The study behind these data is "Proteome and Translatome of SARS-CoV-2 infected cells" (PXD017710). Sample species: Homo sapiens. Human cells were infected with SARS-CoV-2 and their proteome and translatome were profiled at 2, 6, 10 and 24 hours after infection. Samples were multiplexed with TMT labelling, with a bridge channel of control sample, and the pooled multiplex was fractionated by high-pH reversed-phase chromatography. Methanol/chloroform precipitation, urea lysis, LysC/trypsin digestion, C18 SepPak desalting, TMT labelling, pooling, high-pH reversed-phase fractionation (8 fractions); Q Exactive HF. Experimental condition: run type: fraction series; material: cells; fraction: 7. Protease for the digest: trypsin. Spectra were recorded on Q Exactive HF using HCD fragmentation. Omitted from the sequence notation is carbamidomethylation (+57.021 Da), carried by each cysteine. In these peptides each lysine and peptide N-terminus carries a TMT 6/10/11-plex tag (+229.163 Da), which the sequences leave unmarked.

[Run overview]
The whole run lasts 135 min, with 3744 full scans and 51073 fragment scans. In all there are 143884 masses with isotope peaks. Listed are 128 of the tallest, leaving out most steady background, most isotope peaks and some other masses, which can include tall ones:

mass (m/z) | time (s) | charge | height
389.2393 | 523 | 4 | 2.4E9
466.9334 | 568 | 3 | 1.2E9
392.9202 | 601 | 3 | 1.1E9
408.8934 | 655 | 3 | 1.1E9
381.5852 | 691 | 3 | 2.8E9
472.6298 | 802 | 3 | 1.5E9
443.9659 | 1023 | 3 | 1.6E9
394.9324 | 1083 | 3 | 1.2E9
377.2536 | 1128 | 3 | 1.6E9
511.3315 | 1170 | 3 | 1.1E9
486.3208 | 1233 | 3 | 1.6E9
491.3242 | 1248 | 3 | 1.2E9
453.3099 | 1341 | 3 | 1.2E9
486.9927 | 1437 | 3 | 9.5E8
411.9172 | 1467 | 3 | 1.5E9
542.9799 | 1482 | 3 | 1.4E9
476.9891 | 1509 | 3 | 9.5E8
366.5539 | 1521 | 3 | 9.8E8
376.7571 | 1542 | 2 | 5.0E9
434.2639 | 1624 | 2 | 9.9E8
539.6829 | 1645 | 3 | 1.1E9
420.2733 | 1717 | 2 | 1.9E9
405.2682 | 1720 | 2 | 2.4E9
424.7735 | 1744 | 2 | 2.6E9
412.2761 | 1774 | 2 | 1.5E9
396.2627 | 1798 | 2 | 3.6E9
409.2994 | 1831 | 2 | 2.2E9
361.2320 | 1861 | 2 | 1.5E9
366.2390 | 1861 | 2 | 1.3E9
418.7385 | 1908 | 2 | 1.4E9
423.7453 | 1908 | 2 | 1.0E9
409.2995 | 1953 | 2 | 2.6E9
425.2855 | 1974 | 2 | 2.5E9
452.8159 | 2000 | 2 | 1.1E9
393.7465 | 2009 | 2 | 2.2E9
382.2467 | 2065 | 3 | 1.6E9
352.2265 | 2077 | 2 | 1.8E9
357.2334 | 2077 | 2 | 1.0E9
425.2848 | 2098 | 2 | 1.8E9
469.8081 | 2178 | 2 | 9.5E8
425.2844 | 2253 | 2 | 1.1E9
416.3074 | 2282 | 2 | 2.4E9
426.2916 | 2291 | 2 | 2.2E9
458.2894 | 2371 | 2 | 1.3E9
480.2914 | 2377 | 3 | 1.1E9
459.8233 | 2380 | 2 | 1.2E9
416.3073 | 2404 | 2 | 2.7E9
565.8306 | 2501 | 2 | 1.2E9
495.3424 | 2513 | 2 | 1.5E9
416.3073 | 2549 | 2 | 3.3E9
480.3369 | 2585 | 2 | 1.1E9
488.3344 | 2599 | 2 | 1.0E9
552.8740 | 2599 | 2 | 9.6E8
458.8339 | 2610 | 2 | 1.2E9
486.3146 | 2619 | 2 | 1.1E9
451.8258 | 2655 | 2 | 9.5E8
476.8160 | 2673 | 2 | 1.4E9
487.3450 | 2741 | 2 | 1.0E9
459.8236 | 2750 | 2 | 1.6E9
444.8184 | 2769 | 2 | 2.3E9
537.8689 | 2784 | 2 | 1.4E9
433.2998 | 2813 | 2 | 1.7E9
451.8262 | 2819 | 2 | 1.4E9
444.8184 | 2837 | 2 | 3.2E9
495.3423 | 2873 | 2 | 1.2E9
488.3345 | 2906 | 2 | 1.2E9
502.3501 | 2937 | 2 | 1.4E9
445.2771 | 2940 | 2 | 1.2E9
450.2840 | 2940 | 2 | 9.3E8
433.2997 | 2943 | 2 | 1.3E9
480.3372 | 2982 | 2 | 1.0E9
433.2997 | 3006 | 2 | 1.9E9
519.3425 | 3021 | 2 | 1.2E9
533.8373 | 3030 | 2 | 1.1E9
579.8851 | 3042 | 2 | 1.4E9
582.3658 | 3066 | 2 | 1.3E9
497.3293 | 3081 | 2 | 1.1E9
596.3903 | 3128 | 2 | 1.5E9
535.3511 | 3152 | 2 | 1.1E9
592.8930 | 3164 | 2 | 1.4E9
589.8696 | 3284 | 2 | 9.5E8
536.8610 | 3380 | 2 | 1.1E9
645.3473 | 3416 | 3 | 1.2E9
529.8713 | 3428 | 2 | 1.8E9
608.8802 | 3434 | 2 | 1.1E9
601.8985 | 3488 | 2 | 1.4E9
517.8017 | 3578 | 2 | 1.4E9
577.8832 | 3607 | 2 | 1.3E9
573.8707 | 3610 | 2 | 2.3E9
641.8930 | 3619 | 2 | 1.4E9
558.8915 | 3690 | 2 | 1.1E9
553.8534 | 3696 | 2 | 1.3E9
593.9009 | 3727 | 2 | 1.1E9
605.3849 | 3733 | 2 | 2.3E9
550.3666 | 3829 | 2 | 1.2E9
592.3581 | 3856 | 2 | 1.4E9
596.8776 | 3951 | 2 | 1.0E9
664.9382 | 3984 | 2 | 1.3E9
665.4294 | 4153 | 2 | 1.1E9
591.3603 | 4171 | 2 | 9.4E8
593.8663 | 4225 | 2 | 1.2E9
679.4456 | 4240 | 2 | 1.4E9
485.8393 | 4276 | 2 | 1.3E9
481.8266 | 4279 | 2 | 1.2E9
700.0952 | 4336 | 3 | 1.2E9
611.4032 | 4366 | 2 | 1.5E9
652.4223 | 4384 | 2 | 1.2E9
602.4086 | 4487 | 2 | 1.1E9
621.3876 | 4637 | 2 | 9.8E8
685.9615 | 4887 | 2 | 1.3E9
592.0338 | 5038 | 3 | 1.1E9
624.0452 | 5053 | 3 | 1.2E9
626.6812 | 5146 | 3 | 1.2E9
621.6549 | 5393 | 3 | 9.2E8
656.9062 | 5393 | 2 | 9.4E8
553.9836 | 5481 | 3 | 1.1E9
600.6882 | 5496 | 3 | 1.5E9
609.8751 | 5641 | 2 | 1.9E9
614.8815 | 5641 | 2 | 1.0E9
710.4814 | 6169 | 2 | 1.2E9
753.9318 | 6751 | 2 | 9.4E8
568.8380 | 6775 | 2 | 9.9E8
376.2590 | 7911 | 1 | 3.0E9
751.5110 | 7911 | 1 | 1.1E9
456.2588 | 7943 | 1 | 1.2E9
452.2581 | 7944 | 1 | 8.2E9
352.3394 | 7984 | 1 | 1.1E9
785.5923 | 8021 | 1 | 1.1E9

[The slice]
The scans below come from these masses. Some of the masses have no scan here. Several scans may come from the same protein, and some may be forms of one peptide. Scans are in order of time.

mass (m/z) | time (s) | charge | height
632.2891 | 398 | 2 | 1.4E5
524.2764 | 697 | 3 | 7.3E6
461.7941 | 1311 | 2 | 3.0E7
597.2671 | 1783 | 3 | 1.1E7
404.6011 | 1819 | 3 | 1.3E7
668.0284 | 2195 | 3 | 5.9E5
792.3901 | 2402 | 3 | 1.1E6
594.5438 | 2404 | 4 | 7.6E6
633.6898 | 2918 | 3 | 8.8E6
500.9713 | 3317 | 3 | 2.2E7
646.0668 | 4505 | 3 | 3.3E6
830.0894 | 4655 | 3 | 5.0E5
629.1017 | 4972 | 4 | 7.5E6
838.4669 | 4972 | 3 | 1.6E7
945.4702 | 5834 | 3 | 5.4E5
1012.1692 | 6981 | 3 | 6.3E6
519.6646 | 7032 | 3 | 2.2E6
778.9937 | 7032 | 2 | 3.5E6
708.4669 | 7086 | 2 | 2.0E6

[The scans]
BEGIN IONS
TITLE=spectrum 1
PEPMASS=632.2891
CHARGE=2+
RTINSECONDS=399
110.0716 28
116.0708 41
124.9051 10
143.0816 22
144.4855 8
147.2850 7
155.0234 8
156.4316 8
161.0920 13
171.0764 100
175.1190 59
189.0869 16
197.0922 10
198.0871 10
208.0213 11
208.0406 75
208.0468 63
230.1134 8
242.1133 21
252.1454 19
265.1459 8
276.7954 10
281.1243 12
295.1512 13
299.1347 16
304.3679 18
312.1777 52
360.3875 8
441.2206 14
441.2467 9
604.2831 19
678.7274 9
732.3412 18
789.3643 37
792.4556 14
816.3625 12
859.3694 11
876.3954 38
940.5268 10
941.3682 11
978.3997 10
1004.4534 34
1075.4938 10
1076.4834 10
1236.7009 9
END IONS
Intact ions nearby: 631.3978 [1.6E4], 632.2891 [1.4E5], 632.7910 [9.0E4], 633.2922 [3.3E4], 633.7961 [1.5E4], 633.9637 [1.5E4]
Best hit: unassigned

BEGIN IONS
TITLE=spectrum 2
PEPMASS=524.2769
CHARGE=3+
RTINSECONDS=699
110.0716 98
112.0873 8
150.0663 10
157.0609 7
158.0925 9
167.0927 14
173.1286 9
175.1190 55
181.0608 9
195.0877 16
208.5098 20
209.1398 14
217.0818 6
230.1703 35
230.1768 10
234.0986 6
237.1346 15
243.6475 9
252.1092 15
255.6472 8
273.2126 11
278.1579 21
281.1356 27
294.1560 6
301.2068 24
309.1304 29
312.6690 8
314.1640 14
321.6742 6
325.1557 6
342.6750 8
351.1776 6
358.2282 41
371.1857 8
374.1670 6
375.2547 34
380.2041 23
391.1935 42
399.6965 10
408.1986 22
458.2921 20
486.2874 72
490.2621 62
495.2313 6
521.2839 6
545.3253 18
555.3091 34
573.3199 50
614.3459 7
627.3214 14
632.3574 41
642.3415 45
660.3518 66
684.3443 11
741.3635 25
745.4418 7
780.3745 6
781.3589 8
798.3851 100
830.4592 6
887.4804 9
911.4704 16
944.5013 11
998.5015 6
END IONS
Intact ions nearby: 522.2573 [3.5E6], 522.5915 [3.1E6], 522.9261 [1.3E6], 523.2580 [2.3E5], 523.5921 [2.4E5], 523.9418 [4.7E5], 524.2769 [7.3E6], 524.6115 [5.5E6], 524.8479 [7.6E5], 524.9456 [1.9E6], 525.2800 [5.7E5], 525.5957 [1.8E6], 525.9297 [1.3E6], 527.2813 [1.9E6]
Best hit: AGQSSLGGGHVSER (prob. 0.99)
Fragment assignments: 798.3851 (y8), 110.0716 (H immonium), 486.2874 (b3), 660.3518 (b5), 490.2621 (y4), 175.1190 (y1), 573.3199 (b4), 642.3415 (b5-H2O), 391.1935 (y3), 632.3574 (a5), 358.2282 (b2), 230.1703 (whole tag), 555.3091 (b4-H2O), 309.1304 (GGGH internal), 741.3635 (y7), 301.2068 (b1), 458.2921 (a3), 545.3253 (a4), 911.4704 (y9), 195.0877 (GH internal), 252.1092 (GGH internal), 237.1346 (HV internal), 627.3214 (y5), 209.1398 (HV-CO internal), 167.0927 (GH-CO internal), 314.1640 (y5++), 944.5013 (b9), 684.3443 (y6), 273.2126 (a1), 399.6965 (y8++), 158.0925 (y1-NH3), 887.4804 (b8), 781.3589 (y8-NH3), 112.0873 (R-NH3 immonium), 342.6750 (y6++), 371.1857 (y7++), 830.4592 (b7), 351.1776 (GGHV internal), 780.3745 (y8-H2O), 374.1670 (y3-NH3), 294.1560 (GHV internal), 217.0818 (SE internal), 998.5015 (y10)

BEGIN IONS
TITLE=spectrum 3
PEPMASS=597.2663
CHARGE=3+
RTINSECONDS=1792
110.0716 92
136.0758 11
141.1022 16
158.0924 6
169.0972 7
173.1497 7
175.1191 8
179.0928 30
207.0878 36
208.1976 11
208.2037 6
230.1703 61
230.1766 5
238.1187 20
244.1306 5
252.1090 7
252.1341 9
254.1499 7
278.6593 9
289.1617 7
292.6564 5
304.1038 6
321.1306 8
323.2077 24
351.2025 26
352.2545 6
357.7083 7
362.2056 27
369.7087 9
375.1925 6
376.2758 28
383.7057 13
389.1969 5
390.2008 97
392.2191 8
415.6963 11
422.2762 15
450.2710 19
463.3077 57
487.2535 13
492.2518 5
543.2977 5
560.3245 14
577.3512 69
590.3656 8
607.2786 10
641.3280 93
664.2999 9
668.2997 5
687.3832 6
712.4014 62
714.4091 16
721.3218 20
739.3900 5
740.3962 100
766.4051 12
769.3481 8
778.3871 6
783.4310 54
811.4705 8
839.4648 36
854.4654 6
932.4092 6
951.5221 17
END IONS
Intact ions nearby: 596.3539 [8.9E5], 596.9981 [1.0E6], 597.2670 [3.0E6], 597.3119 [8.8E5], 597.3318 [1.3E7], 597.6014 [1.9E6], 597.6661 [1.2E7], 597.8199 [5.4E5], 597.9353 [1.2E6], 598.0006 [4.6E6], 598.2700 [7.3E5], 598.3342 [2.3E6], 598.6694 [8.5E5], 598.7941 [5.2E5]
Best hit: MMN(+0.98)GGHYTYSENR (prob. 0.90)
Fragment assignments: 110.0716 (H immonium), 230.1703 (whole tag), 721.3218 (b5), 136.0758 (Y immonium), 607.2786 (b3), 664.2999 (b4), 175.1191 (y1), 769.3481 (y6), 289.1617 (y2), 932.4092 (y7), 158.0924 (y1-NH3), 668.2997 (y5), 492.2518 (b2)

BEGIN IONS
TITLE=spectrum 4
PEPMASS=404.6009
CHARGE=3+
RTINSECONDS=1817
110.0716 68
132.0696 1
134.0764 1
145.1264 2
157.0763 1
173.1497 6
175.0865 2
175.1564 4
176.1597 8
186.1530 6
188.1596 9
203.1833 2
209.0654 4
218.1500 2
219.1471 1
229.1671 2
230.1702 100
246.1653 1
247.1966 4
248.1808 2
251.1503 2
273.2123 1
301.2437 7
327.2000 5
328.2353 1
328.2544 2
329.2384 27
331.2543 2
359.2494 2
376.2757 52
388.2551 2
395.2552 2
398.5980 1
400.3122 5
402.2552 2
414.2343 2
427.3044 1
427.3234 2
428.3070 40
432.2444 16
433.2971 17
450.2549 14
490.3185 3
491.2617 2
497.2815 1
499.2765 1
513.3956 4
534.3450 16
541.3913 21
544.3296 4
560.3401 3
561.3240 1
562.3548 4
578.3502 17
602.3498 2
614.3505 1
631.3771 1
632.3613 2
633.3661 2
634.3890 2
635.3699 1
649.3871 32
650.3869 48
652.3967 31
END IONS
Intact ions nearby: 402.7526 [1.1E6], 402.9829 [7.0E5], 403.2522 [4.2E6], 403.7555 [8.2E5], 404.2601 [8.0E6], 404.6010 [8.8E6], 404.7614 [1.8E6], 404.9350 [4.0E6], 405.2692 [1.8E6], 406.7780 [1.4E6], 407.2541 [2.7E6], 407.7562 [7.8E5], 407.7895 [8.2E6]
Best hit: VVLHTGK (prob. 0.99)
Fragment assignments: 230.1702 (whole tag), 110.0716 (H immonium), 376.2757 (y1), 428.3070 (b2), 329.2384 (b1), 541.3913 (b3), 433.2971 (y2), 534.3450 (y3), 301.2437 (a1), 400.3122 (a2), 327.2000 (y4-H2O++), 513.3956 (a3), 359.2494 (y1-NH3), 251.1503 (LH internal), 398.5980 (parent-H2O+++)

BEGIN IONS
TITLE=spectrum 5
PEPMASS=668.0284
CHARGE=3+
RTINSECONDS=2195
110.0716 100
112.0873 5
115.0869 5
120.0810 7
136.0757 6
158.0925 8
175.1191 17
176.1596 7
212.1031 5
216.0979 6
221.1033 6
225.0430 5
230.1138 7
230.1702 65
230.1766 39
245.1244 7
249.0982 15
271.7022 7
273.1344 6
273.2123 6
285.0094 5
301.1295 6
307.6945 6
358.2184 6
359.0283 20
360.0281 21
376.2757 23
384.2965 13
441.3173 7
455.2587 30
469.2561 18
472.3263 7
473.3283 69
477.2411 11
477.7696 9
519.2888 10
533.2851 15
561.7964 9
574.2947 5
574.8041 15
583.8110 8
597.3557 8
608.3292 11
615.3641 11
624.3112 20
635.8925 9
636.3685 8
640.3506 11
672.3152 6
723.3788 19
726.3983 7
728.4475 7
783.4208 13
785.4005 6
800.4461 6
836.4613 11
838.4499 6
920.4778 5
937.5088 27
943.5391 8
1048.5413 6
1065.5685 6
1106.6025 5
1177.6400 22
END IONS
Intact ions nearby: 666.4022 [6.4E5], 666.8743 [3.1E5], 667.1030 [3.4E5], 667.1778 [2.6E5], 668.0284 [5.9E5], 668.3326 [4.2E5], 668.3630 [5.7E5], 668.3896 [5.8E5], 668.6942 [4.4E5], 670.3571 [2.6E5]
Best hit: LRDEGHQTLVFSQSR (prob. 0.99)
Fragment assignments: 110.0716 (H immonium), 230.1702 (whole tag), 937.5088 (b6), 624.3112 (y5), 723.3788 (y6), 469.2561 (b6++), 175.1191 (y1), 533.2851 (b7++), 574.8041 (b8-H2O++), 783.4208 (b5-NH3), 836.4613 (y7), 640.3506 (b9++), 477.2411 (y4), 158.0925 (y1-NH3), 597.3557 (b3-NH3), 583.8110 (b8++), 726.3983 (b4-NH3), 245.1244 (y2-NH3), 120.0810 (F immonium), 1065.5685 (b7), 307.6945 (b3++), 800.4461 (b5), 1048.5413 (b7-NH3), 920.4778 (b6-NH3), 112.0873 (R-NH3 immonium)

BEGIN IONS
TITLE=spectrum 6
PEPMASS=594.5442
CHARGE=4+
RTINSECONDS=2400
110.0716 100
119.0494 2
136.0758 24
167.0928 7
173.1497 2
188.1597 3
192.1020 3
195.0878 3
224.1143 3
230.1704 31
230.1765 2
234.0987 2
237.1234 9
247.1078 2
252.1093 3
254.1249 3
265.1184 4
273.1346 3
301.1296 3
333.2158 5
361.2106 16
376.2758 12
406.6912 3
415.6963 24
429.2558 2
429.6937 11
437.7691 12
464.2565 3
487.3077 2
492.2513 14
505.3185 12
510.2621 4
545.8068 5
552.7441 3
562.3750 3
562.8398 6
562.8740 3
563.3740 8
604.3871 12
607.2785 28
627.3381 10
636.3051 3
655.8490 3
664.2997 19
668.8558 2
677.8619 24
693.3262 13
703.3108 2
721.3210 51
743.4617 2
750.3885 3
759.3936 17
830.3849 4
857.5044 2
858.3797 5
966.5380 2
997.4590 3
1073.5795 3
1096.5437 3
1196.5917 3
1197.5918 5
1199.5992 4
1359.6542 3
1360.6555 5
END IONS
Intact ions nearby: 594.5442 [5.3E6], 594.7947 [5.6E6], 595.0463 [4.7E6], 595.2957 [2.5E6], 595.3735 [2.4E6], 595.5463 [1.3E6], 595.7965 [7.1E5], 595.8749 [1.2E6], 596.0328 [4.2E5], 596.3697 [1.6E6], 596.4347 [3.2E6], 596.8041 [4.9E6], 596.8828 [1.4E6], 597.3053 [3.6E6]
Relative to scan 3, this peptide measures about 585.37 Da heavier. Recurring here: scan 3's b2, b3, b4 and b5.
Best hit: MMN(+0.98)GGHYTYSENRVEK (prob. 0.99)
Fragment assignments: 110.0716 (H immonium), 721.3210 (b5), 230.1704 (whole tag), 607.2785 (b3), 677.8619 (y9++), 136.0758 (Y immonium), 664.2997 (b4), 759.3936 (y10++), 361.2106 (b1), 492.2513 (b2), 693.3262 (a5), 376.2758 (y1), 604.3871 (y3), 437.7691 (y5++), 505.3185 (y2), 429.6937 (b6++), 627.3381 (y8++), 237.1234 (YT-CO internal), 167.0928 (GH-CO internal), 545.8068 (y7++), 333.2158 (a1), 858.3797 (b6), 830.3849 (a6), 265.1184 (YT internal), 273.1346 (HY-CO internal), 636.3051 (a4), 750.3885 (y10-H2O++), 301.1296 (HY internal), 252.1093 (GGH internal), 464.2565 (a2), 552.7441 (b8-H2O++), 195.0878 (GH internal), 1073.5795 (y7-NH3), 743.4617 (y4-NH3), 487.3077 (y2-H2O), 857.5044 (y5-NH3), 668.8558 (y9-H2O++), 429.2558 (y5-NH3++), 703.3108 (b5-H2O), 247.1078 (YT-H2O internal)

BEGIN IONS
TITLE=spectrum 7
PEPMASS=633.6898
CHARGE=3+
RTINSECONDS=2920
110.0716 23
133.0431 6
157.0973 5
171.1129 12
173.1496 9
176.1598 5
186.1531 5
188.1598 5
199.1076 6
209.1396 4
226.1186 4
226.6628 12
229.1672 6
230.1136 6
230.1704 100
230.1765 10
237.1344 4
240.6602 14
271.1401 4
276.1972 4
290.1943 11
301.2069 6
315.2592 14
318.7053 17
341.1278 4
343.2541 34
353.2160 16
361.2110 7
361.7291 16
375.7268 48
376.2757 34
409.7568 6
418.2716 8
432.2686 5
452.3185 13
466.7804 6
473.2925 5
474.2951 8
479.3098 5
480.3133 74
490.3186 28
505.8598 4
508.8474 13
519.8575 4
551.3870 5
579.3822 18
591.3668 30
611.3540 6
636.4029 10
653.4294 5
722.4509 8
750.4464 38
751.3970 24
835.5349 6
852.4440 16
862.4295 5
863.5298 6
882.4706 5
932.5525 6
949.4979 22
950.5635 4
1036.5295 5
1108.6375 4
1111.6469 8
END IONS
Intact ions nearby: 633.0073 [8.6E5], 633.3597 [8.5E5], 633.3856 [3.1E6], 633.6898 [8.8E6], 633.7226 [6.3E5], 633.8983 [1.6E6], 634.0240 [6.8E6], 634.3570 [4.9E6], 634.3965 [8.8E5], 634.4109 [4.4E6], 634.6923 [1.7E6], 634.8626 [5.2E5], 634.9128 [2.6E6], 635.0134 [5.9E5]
Best hit: LHVGNISPTCTNK (prob. 0.99)
Fragment assignments: 230.1704 (whole tag), 480.3133 (b2), 375.7268 (b5++), 750.4464 (b5), 376.2757 (y1), 343.2541 (b1), 591.3668 (y3), 490.3186 (y2), 751.3970 (y4), 110.0716 (H immonium), 949.4979 (y6), 579.3822 (b3), 318.7053 (b4++), 852.4440 (y5), 315.2592 (a1), 240.6602 (b2++), 452.3185 (a2), 171.1129 (PT-CO internal), 290.1943 (b3++), 636.4029 (b4), 722.4509 (a5), 133.0431 (C(cam) immonium), 863.5298 (b6), 835.5349 (a6), 199.1076 (PT internal), 466.7804 (b7-H2O++), 932.5525 (b7-H2O), 551.3870 (a3), 473.2925 (y2-NH3), 157.0973 (VG internal), 1036.5295 (y7), 432.2686 (b6++), 950.5635 (b7), 237.1344 (HV internal), 209.1396 (HV-CO internal), 271.1401 (VGN internal)

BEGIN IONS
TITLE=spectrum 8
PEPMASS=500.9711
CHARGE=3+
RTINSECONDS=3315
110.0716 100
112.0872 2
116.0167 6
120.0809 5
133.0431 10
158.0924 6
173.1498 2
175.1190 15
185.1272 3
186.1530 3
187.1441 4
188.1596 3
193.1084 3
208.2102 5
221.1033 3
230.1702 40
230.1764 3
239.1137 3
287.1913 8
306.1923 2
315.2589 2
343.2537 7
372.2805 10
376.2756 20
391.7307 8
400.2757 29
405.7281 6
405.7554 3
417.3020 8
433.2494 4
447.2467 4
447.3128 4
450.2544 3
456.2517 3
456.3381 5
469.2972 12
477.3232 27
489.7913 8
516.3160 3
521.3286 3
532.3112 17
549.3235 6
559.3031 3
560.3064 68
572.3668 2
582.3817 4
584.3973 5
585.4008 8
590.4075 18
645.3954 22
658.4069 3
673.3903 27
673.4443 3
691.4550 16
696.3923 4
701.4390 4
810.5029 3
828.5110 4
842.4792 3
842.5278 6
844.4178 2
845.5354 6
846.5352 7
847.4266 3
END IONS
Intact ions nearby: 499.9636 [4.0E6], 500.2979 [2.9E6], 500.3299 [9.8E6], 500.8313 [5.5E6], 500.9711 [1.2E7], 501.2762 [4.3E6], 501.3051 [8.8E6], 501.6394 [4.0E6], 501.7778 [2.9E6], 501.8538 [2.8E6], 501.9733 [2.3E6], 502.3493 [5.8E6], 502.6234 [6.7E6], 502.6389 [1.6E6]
Best hit: GICIHTLTK (prob. 0.99)
Fragment assignments: 110.0716 (H immonium), 560.3064 (b3), 230.1702 (whole tag), 400.2757 (b2), 673.3903 (b4), 477.3232 (y2), 645.3954 (a4), 376.2756 (y1), 590.4075 (y3), 532.3112 (a3), 691.4550 (y4), 133.0431 (C(cam) immonium), 372.2805 (a2), 287.1913 (b1), 405.7281 (b5++), 828.5110 (y5), 447.2467 (b6-H2O++), 239.1137 (HT internal), 405.7554 (y5-H2O++), 810.5029 (y5-H2O), 673.4443 (y4-H2O), 221.1033 (HT-H2O internal), 456.2517 (b6++)

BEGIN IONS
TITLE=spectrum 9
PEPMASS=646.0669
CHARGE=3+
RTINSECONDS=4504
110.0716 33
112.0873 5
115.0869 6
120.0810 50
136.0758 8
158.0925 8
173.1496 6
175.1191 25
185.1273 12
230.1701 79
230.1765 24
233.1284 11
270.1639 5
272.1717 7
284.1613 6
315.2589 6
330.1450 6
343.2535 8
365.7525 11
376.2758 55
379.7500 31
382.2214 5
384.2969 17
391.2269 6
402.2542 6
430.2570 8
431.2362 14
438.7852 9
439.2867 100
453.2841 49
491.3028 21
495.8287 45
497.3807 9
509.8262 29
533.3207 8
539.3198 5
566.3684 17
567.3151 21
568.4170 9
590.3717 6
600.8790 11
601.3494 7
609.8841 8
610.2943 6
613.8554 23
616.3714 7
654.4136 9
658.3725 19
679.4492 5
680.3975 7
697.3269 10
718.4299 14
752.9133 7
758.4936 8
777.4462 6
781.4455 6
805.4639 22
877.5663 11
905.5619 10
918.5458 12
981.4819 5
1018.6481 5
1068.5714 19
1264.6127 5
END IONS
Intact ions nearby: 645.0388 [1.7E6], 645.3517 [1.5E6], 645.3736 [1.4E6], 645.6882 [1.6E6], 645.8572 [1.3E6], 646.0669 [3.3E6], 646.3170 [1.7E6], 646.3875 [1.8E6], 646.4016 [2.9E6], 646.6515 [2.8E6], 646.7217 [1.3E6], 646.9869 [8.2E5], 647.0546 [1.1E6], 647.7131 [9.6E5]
Best hit: KGNFILSAGVDK (prob. 0.99)
Fragment assignments: 230.1701 (whole tag), 376.2758 (y1), 120.0810 (F immonium), 453.2841 (b4++), 379.7500 (b3++), 509.8262 (b5++), 805.4639 (y6), 491.3028 (y2), 566.3684 (b6++), 718.4299 (y5), 918.5458 (y7), 877.5663 (a4), 600.8790 (b7-H2O++), 905.5619 (b4), 609.8841 (b7++), 758.4936 (b3), 590.3717 (y3), 1018.6481 (b5)
Apparently also in the isolation window: GSLGGGFSSGGFSGGSFSR/3 at m/z 646.32, with 175.1191 (y1), 601.3494 (b5), 610.2943 (y6), 658.3725 (b6), 697.3269 (y7)

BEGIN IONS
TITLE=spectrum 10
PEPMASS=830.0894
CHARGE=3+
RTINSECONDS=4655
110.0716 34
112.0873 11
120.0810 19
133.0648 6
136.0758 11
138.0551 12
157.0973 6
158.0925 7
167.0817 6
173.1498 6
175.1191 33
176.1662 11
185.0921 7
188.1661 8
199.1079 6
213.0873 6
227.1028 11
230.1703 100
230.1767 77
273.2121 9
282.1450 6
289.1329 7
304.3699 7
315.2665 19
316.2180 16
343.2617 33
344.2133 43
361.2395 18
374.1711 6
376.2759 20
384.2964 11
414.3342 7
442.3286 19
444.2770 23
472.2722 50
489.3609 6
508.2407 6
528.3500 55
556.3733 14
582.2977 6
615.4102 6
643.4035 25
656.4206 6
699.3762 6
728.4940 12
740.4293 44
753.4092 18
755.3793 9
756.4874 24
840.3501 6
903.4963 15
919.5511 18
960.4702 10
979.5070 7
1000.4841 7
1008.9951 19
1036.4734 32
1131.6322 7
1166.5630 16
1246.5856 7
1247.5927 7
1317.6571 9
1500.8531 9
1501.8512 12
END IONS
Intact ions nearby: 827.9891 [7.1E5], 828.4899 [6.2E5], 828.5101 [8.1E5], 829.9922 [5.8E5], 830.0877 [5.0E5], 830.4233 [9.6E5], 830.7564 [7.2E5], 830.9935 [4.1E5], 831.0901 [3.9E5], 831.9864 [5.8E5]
Best hit: NQPPSPEFVARPVGVCSMMR (prob. 0.90)
Fragment assignments: 230.1703 (whole tag), 472.2722 (b2), 344.2133 (b1), 175.1191 (y1), 1036.4734 (y9), 444.2770 (a2), 120.0810 (F immonium), 1008.9951 (y18++), 753.4092 (b5), 316.2180 (a1), 112.0873 (R-NH3 immonium), 960.4702 (y17++), 755.3793 (y13++), 979.5070 (b7), 1000.4841 (y18-NH3++), 1247.5927 (y11-NH3 isotope), 158.0925 (y1-NH3), 289.1329 (y2-NH3), 1246.5856 (y11-NH3), 282.1450 (PPS internal), 374.1711 (PEF internal), 508.2407 (PPSPE internal), 840.3501 (y7)

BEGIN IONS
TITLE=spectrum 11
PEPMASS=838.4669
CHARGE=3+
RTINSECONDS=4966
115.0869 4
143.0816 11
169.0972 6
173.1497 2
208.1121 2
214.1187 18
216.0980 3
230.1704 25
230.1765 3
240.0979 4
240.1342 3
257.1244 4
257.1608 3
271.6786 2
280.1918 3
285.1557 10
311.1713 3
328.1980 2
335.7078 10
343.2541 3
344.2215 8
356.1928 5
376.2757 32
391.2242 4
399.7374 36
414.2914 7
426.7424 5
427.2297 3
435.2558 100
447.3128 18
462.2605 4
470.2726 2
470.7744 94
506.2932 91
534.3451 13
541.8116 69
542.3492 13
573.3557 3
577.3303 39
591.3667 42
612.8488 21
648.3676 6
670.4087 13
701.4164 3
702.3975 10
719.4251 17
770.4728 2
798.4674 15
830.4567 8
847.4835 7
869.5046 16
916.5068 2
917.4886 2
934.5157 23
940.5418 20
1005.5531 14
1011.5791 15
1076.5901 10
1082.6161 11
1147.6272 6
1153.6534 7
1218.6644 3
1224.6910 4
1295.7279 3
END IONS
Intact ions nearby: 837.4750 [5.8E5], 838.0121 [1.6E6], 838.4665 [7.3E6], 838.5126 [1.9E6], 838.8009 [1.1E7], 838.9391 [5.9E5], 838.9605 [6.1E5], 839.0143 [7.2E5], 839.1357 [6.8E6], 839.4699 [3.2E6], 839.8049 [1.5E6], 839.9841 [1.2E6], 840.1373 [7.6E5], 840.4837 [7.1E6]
Best hit: LAQQQAAAAAAAAAAASQQGSAK (prob. 0.99)
Fragment assignments: 591.3667 (y4), 376.2757 (y1), 230.1704 (whole tag), 934.5157 (y7), 940.5418 (b7), 214.1187 (AAA internal), 447.3128 (y2), 719.4251 (y5), 869.5046 (b6), 1011.5791 (b8), 798.4674 (b5), 1005.5531 (y8), 670.4087 (b4), 534.3451 (y3), 542.3492 (b3), 1082.6161 (b9), 702.3975 (y5-NH3), 1076.5901 (y9), 285.1557 (AAAA internal), 830.4567 (y6-NH3), 1153.6534 (b10), 847.4835 (y6), 414.2914 (b2), 1147.6272 (y10), 1224.6910 (b11), 701.4164 (y5-H2O), 343.2541 (b1), 216.0980 (GSA internal), 1295.7279 (b12), 1218.6644 (y11), 573.3557 (y4-H2O), 770.4728 (a5), 916.5068 (y7-H2O), 917.4886 (y7-NH3)

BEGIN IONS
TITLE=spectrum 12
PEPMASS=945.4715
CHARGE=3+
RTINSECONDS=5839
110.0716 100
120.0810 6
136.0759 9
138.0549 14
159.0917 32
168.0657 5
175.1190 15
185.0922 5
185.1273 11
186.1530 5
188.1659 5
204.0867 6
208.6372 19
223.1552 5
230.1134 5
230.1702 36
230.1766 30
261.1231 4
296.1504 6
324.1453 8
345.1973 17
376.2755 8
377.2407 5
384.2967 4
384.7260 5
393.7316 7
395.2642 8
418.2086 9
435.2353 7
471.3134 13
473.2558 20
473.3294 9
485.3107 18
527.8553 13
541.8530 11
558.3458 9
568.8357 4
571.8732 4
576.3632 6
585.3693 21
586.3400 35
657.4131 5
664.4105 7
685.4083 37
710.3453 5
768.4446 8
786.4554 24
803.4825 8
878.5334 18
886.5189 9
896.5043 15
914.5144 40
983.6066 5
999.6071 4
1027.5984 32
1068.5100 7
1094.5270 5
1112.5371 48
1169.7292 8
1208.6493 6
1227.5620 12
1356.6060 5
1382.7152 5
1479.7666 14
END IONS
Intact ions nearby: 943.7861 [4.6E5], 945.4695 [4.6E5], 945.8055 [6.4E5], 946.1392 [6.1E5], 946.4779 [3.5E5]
Best hit: DQLVTQLHWQEN(+0.98)GPTFSSTPYR (prob. 0.99)
Fragment assignments: 110.0716 (H immonium), 1112.5371 (y10), 914.5144 (b6), 685.4083 (b4), 230.1702 (whole tag), 586.3400 (b3), 159.0917 (W immonium), 1027.5984 (b7), 786.4554 (b5), 473.2558 (b2), 345.1973 (b1), 896.5043 (b6-H2O), 175.1190 (y1), 1227.5620 (y11), 886.5189 (a6), 558.3458 (a3), 418.2086 (y3-NH3), 136.0759 (Y immonium), 768.4446 (b5-H2O), 324.1453 (HW internal), 435.2353 (y3), 296.1504 (HW-CO internal), 120.0810 (F immonium), 1356.6060 (y12), 657.4131 (a4), 230.1134 (TQ internal), 710.3453 (y6), 1094.5270 (y10-H2O), 261.1231 (PY internal), 999.6071 (a7)

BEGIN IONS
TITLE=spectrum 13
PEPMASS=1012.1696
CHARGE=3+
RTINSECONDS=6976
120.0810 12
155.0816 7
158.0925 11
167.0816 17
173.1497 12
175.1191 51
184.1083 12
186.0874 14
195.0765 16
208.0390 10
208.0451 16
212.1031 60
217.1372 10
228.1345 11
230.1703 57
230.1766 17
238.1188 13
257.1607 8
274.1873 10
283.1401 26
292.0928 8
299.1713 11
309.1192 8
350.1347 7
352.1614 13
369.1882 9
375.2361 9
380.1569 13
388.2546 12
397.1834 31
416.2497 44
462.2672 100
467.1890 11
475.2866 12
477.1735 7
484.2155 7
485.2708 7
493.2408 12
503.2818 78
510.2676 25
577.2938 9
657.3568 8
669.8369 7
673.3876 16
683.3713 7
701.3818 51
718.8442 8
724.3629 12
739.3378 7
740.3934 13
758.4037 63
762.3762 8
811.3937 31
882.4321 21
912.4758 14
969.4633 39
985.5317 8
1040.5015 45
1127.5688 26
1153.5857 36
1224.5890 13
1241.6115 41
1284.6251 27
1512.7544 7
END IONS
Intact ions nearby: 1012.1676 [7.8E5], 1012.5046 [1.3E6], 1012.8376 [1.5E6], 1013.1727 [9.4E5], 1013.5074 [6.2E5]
Best hit: WSPTGPGTNNPNANLMLASASFDSTVR (prob. 0.99)
Fragment assignments: 462.2672 (y4), 503.2818 (b2), 758.4037 (b5), 212.1031 (NP internal), 230.1703 (whole tag), 175.1191 (y1), 701.3818 (b4), 1040.5015 (y10), 416.2497 (b1), 1241.6115 (b10), 969.4633 (y9), 1153.5857 (y11), 811.3937 (y7), 397.1834 (NPNA internal), 1284.6251 (y12), 283.1401 (PNA internal), 1127.5688 (b9), 510.2676 (PNANL internal), 882.4321 (y8), 673.3876 (a4), 912.4758 (b7), 186.0874 (NA internal), 740.3934 (b5-H2O), 1224.5890 (b10-NH3), 184.1083 (NP-CO internal), 475.2866 (a2), 388.2546 (a1), 724.3629 (y6), 120.0810 (F immonium), 158.0925 (y1-NH3), 228.1345 (NL internal), 299.1713 (ANL internal), 274.1873 (y2), 577.2938 (y5), 375.2361 (y3), 257.1607 (y2-NH3), 484.2155 (PGTNN internal), 350.1347 (SFD internal), 683.3713 (b4-H2O), 485.2708 (b2-H2O), 155.0816 (GP internal)

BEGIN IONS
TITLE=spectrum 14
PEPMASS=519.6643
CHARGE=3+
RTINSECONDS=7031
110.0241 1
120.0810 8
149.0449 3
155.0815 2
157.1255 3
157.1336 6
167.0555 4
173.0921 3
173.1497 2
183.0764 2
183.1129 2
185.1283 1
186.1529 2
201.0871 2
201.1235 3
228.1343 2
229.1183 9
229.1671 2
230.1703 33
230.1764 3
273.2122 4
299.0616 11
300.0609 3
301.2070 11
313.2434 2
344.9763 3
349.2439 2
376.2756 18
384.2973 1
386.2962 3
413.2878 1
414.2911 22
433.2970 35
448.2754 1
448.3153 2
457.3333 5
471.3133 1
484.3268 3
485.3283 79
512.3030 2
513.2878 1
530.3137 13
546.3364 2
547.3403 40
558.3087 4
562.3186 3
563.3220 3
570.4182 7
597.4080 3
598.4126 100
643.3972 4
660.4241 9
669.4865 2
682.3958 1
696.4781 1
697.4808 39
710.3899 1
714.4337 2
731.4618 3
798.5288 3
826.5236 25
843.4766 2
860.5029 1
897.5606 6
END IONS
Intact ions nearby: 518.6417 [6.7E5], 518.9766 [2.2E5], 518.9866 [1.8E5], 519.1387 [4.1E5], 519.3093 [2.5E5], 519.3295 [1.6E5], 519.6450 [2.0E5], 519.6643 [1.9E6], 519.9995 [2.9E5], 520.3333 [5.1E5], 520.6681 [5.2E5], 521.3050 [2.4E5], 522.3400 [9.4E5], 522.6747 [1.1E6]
Best hit: ALAIVEALNGK (prob. 0.99)
Fragment assignments: 598.4126 (b4), 485.3283 (b3), 547.3403 (y3), 697.4808 (b5), 433.2970 (y2), 230.1703 (whole tag), 826.5236 (b6), 414.2911 (b2), 376.2756 (y1), 530.3137 (y3-NH3), 301.2070 (b1), 229.1183 (VE internal), 660.4241 (y4), 570.4182 (a4), 897.5606 (b7), 157.1336 (LA-CO internal), 457.3333 (a3), 643.3972 (y4-NH3), 273.2122 (a1), 386.2962 (a2), 731.4618 (y5), 798.5288 (a6), 201.1235 (VE-CO internal), 173.0921 (EA-CO internal), 669.4865 (a5), 714.4337 (y5-NH3), 201.0871 (EA internal), 843.4766 (y6-NH3), 228.1343 (LN internal), 183.0764 (EA-H2O internal), 185.1283 (LA internal), 860.5029 (y6)

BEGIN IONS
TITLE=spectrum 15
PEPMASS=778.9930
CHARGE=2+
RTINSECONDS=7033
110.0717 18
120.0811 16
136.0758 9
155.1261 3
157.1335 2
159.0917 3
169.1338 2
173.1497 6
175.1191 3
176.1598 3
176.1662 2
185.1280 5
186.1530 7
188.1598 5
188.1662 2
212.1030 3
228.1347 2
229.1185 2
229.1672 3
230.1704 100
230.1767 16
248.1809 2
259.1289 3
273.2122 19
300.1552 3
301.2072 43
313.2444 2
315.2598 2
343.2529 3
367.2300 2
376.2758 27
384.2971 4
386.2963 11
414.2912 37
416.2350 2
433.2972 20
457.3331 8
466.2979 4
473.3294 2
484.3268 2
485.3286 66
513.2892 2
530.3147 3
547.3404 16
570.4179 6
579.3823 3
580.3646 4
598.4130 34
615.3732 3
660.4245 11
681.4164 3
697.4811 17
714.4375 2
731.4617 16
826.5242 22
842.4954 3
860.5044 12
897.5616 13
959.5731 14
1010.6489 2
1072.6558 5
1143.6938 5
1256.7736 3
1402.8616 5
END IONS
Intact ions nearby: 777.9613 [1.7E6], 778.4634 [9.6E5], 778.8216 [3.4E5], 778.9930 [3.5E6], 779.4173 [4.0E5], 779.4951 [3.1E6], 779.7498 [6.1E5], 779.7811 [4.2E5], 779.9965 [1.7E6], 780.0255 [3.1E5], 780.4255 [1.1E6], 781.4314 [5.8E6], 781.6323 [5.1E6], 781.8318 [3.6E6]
Same neutral mass as scan 14, at another charge and at about the same time. Recurring here: that scan's b6, b7, y1, y2, y3, y4, y5 and y6.
Best hit: ALAIVEALNGK (prob. 0.99)
Fragment assignments: 230.1704 (whole tag), 485.3286 (b3), 301.2072 (b1), 414.2912 (b2), 598.4130 (b4), 376.2758 (y1), 826.5242 (b6), 433.2972 (y2), 273.2122 (a1), 697.4811 (b5), 547.3404 (y3), 731.4617 (y5), 959.5731 (y7), 897.5616 (b7), 860.5044 (y6), 386.2963 (a2), 660.4245 (y4), 457.3331 (a3), 570.4179 (a4), 185.1280 (LA internal), 1072.6558 (y8), 1143.6938 (y9), 530.3147 (y3-NH3), 300.1552 (VEA internal), 842.4954 (y6-H2O), 1256.7736 (y10), 157.1335 (LA-CO internal), 229.1185 (VE internal), 714.4375 (y5-NH3), 1010.6489 (b8), 228.1347 (LN internal)

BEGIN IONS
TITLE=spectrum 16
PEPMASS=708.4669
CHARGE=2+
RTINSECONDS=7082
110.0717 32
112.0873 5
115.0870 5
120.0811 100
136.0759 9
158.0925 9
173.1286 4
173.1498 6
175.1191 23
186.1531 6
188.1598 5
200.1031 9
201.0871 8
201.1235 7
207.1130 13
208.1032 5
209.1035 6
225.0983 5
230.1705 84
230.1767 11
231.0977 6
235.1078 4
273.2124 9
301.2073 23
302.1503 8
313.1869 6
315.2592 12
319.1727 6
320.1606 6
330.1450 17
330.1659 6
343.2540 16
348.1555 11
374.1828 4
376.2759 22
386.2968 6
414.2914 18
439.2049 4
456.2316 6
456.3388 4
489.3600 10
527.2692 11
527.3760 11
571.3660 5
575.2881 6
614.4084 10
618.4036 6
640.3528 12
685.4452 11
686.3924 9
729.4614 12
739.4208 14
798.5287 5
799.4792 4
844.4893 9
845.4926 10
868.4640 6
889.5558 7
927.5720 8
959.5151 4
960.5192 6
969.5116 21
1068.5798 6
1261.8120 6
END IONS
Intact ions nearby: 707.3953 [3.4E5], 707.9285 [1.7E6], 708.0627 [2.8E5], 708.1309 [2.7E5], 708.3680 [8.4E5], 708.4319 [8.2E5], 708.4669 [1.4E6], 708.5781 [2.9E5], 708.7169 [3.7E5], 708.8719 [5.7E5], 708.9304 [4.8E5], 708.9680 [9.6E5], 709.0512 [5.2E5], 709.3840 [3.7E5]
Best hit: ALLSALELK (prob. 0.99)
Fragment assignments: 230.1705 (whole tag), 301.2073 (b1), 376.2759 (y1), 414.2914 (b2), 527.3760 (b3), 685.4452 (b5), 614.4084 (b4), 489.3600 (y2), 273.2124 (a1), 927.5720 (b7), 889.5558 (y6), 618.4036 (y3), 386.2968 (a2), 798.5287 (b6)

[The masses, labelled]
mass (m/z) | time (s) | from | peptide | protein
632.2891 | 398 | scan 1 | no label | -
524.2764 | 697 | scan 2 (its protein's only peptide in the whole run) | AGQSSLGGGHVSER | PALM2AKAP2 (or a close relative) (rests on one peptide)
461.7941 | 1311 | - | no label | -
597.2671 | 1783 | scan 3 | MMN(+0.98)GGHYTYSENR | PARK7
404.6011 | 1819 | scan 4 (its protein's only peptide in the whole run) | VVLHTGK | HIP1R (rests on one peptide)
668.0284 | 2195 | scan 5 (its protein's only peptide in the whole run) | LRDEGHQTLVFSQSR | ERCC6L (rests on one peptide)
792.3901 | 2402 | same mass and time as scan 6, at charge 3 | MMN(+0.98)GGHYTYSENRVEK | PARK7
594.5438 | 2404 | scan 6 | MMN(+0.98)GGHYTYSENRVEK | PARK7
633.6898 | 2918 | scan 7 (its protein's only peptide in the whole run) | LHVGNISPTCTNK | RBM4 (rests on one peptide)
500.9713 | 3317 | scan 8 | GICIHTLTK | TBL1XR1
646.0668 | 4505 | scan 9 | KGNFILSAGVDK | TBL1XR1
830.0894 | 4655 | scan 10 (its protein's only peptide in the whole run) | NQPPSPEFVARPVGVCSMMR | AGMAT (rests on one peptide)
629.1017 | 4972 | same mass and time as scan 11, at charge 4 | LAQQQAAAAAAAAAAASQQGSAK | TBL1XR1
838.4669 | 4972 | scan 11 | LAQQQAAAAAAAAAAASQQGSAK | TBL1XR1
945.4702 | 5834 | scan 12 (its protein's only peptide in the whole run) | DQLVTQLHWQEN(+0.98)GPTFSSTPYR | PREB (rests on one peptide)
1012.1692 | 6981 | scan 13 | WSPTGPGTNNPNANLMLASASFDSTVR | TBL1XR1
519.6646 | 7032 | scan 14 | ALAIVEALNGK | PARK7
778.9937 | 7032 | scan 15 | ALAIVEALNGK | PARK7
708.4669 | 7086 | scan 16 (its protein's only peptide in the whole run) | ALLSALELK | CENPF (rests on one peptide)

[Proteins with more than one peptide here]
- Scans 3, 6, 14 and 15: 3 peptides of Parkinson disease protein 7 (PARK7, Q99497). These scans cover residues 133-148 and 165-175 of its 189 residues.
- Scans 8, 9, 11 and 13: 4 peptides of F-box-like/WD repeat-containing protein TBL1XR1 (TBL1XR1, Q9BZK7). These scans cover residues 103-125, 277-288, 399-425 and 432-440 of its 514 residues.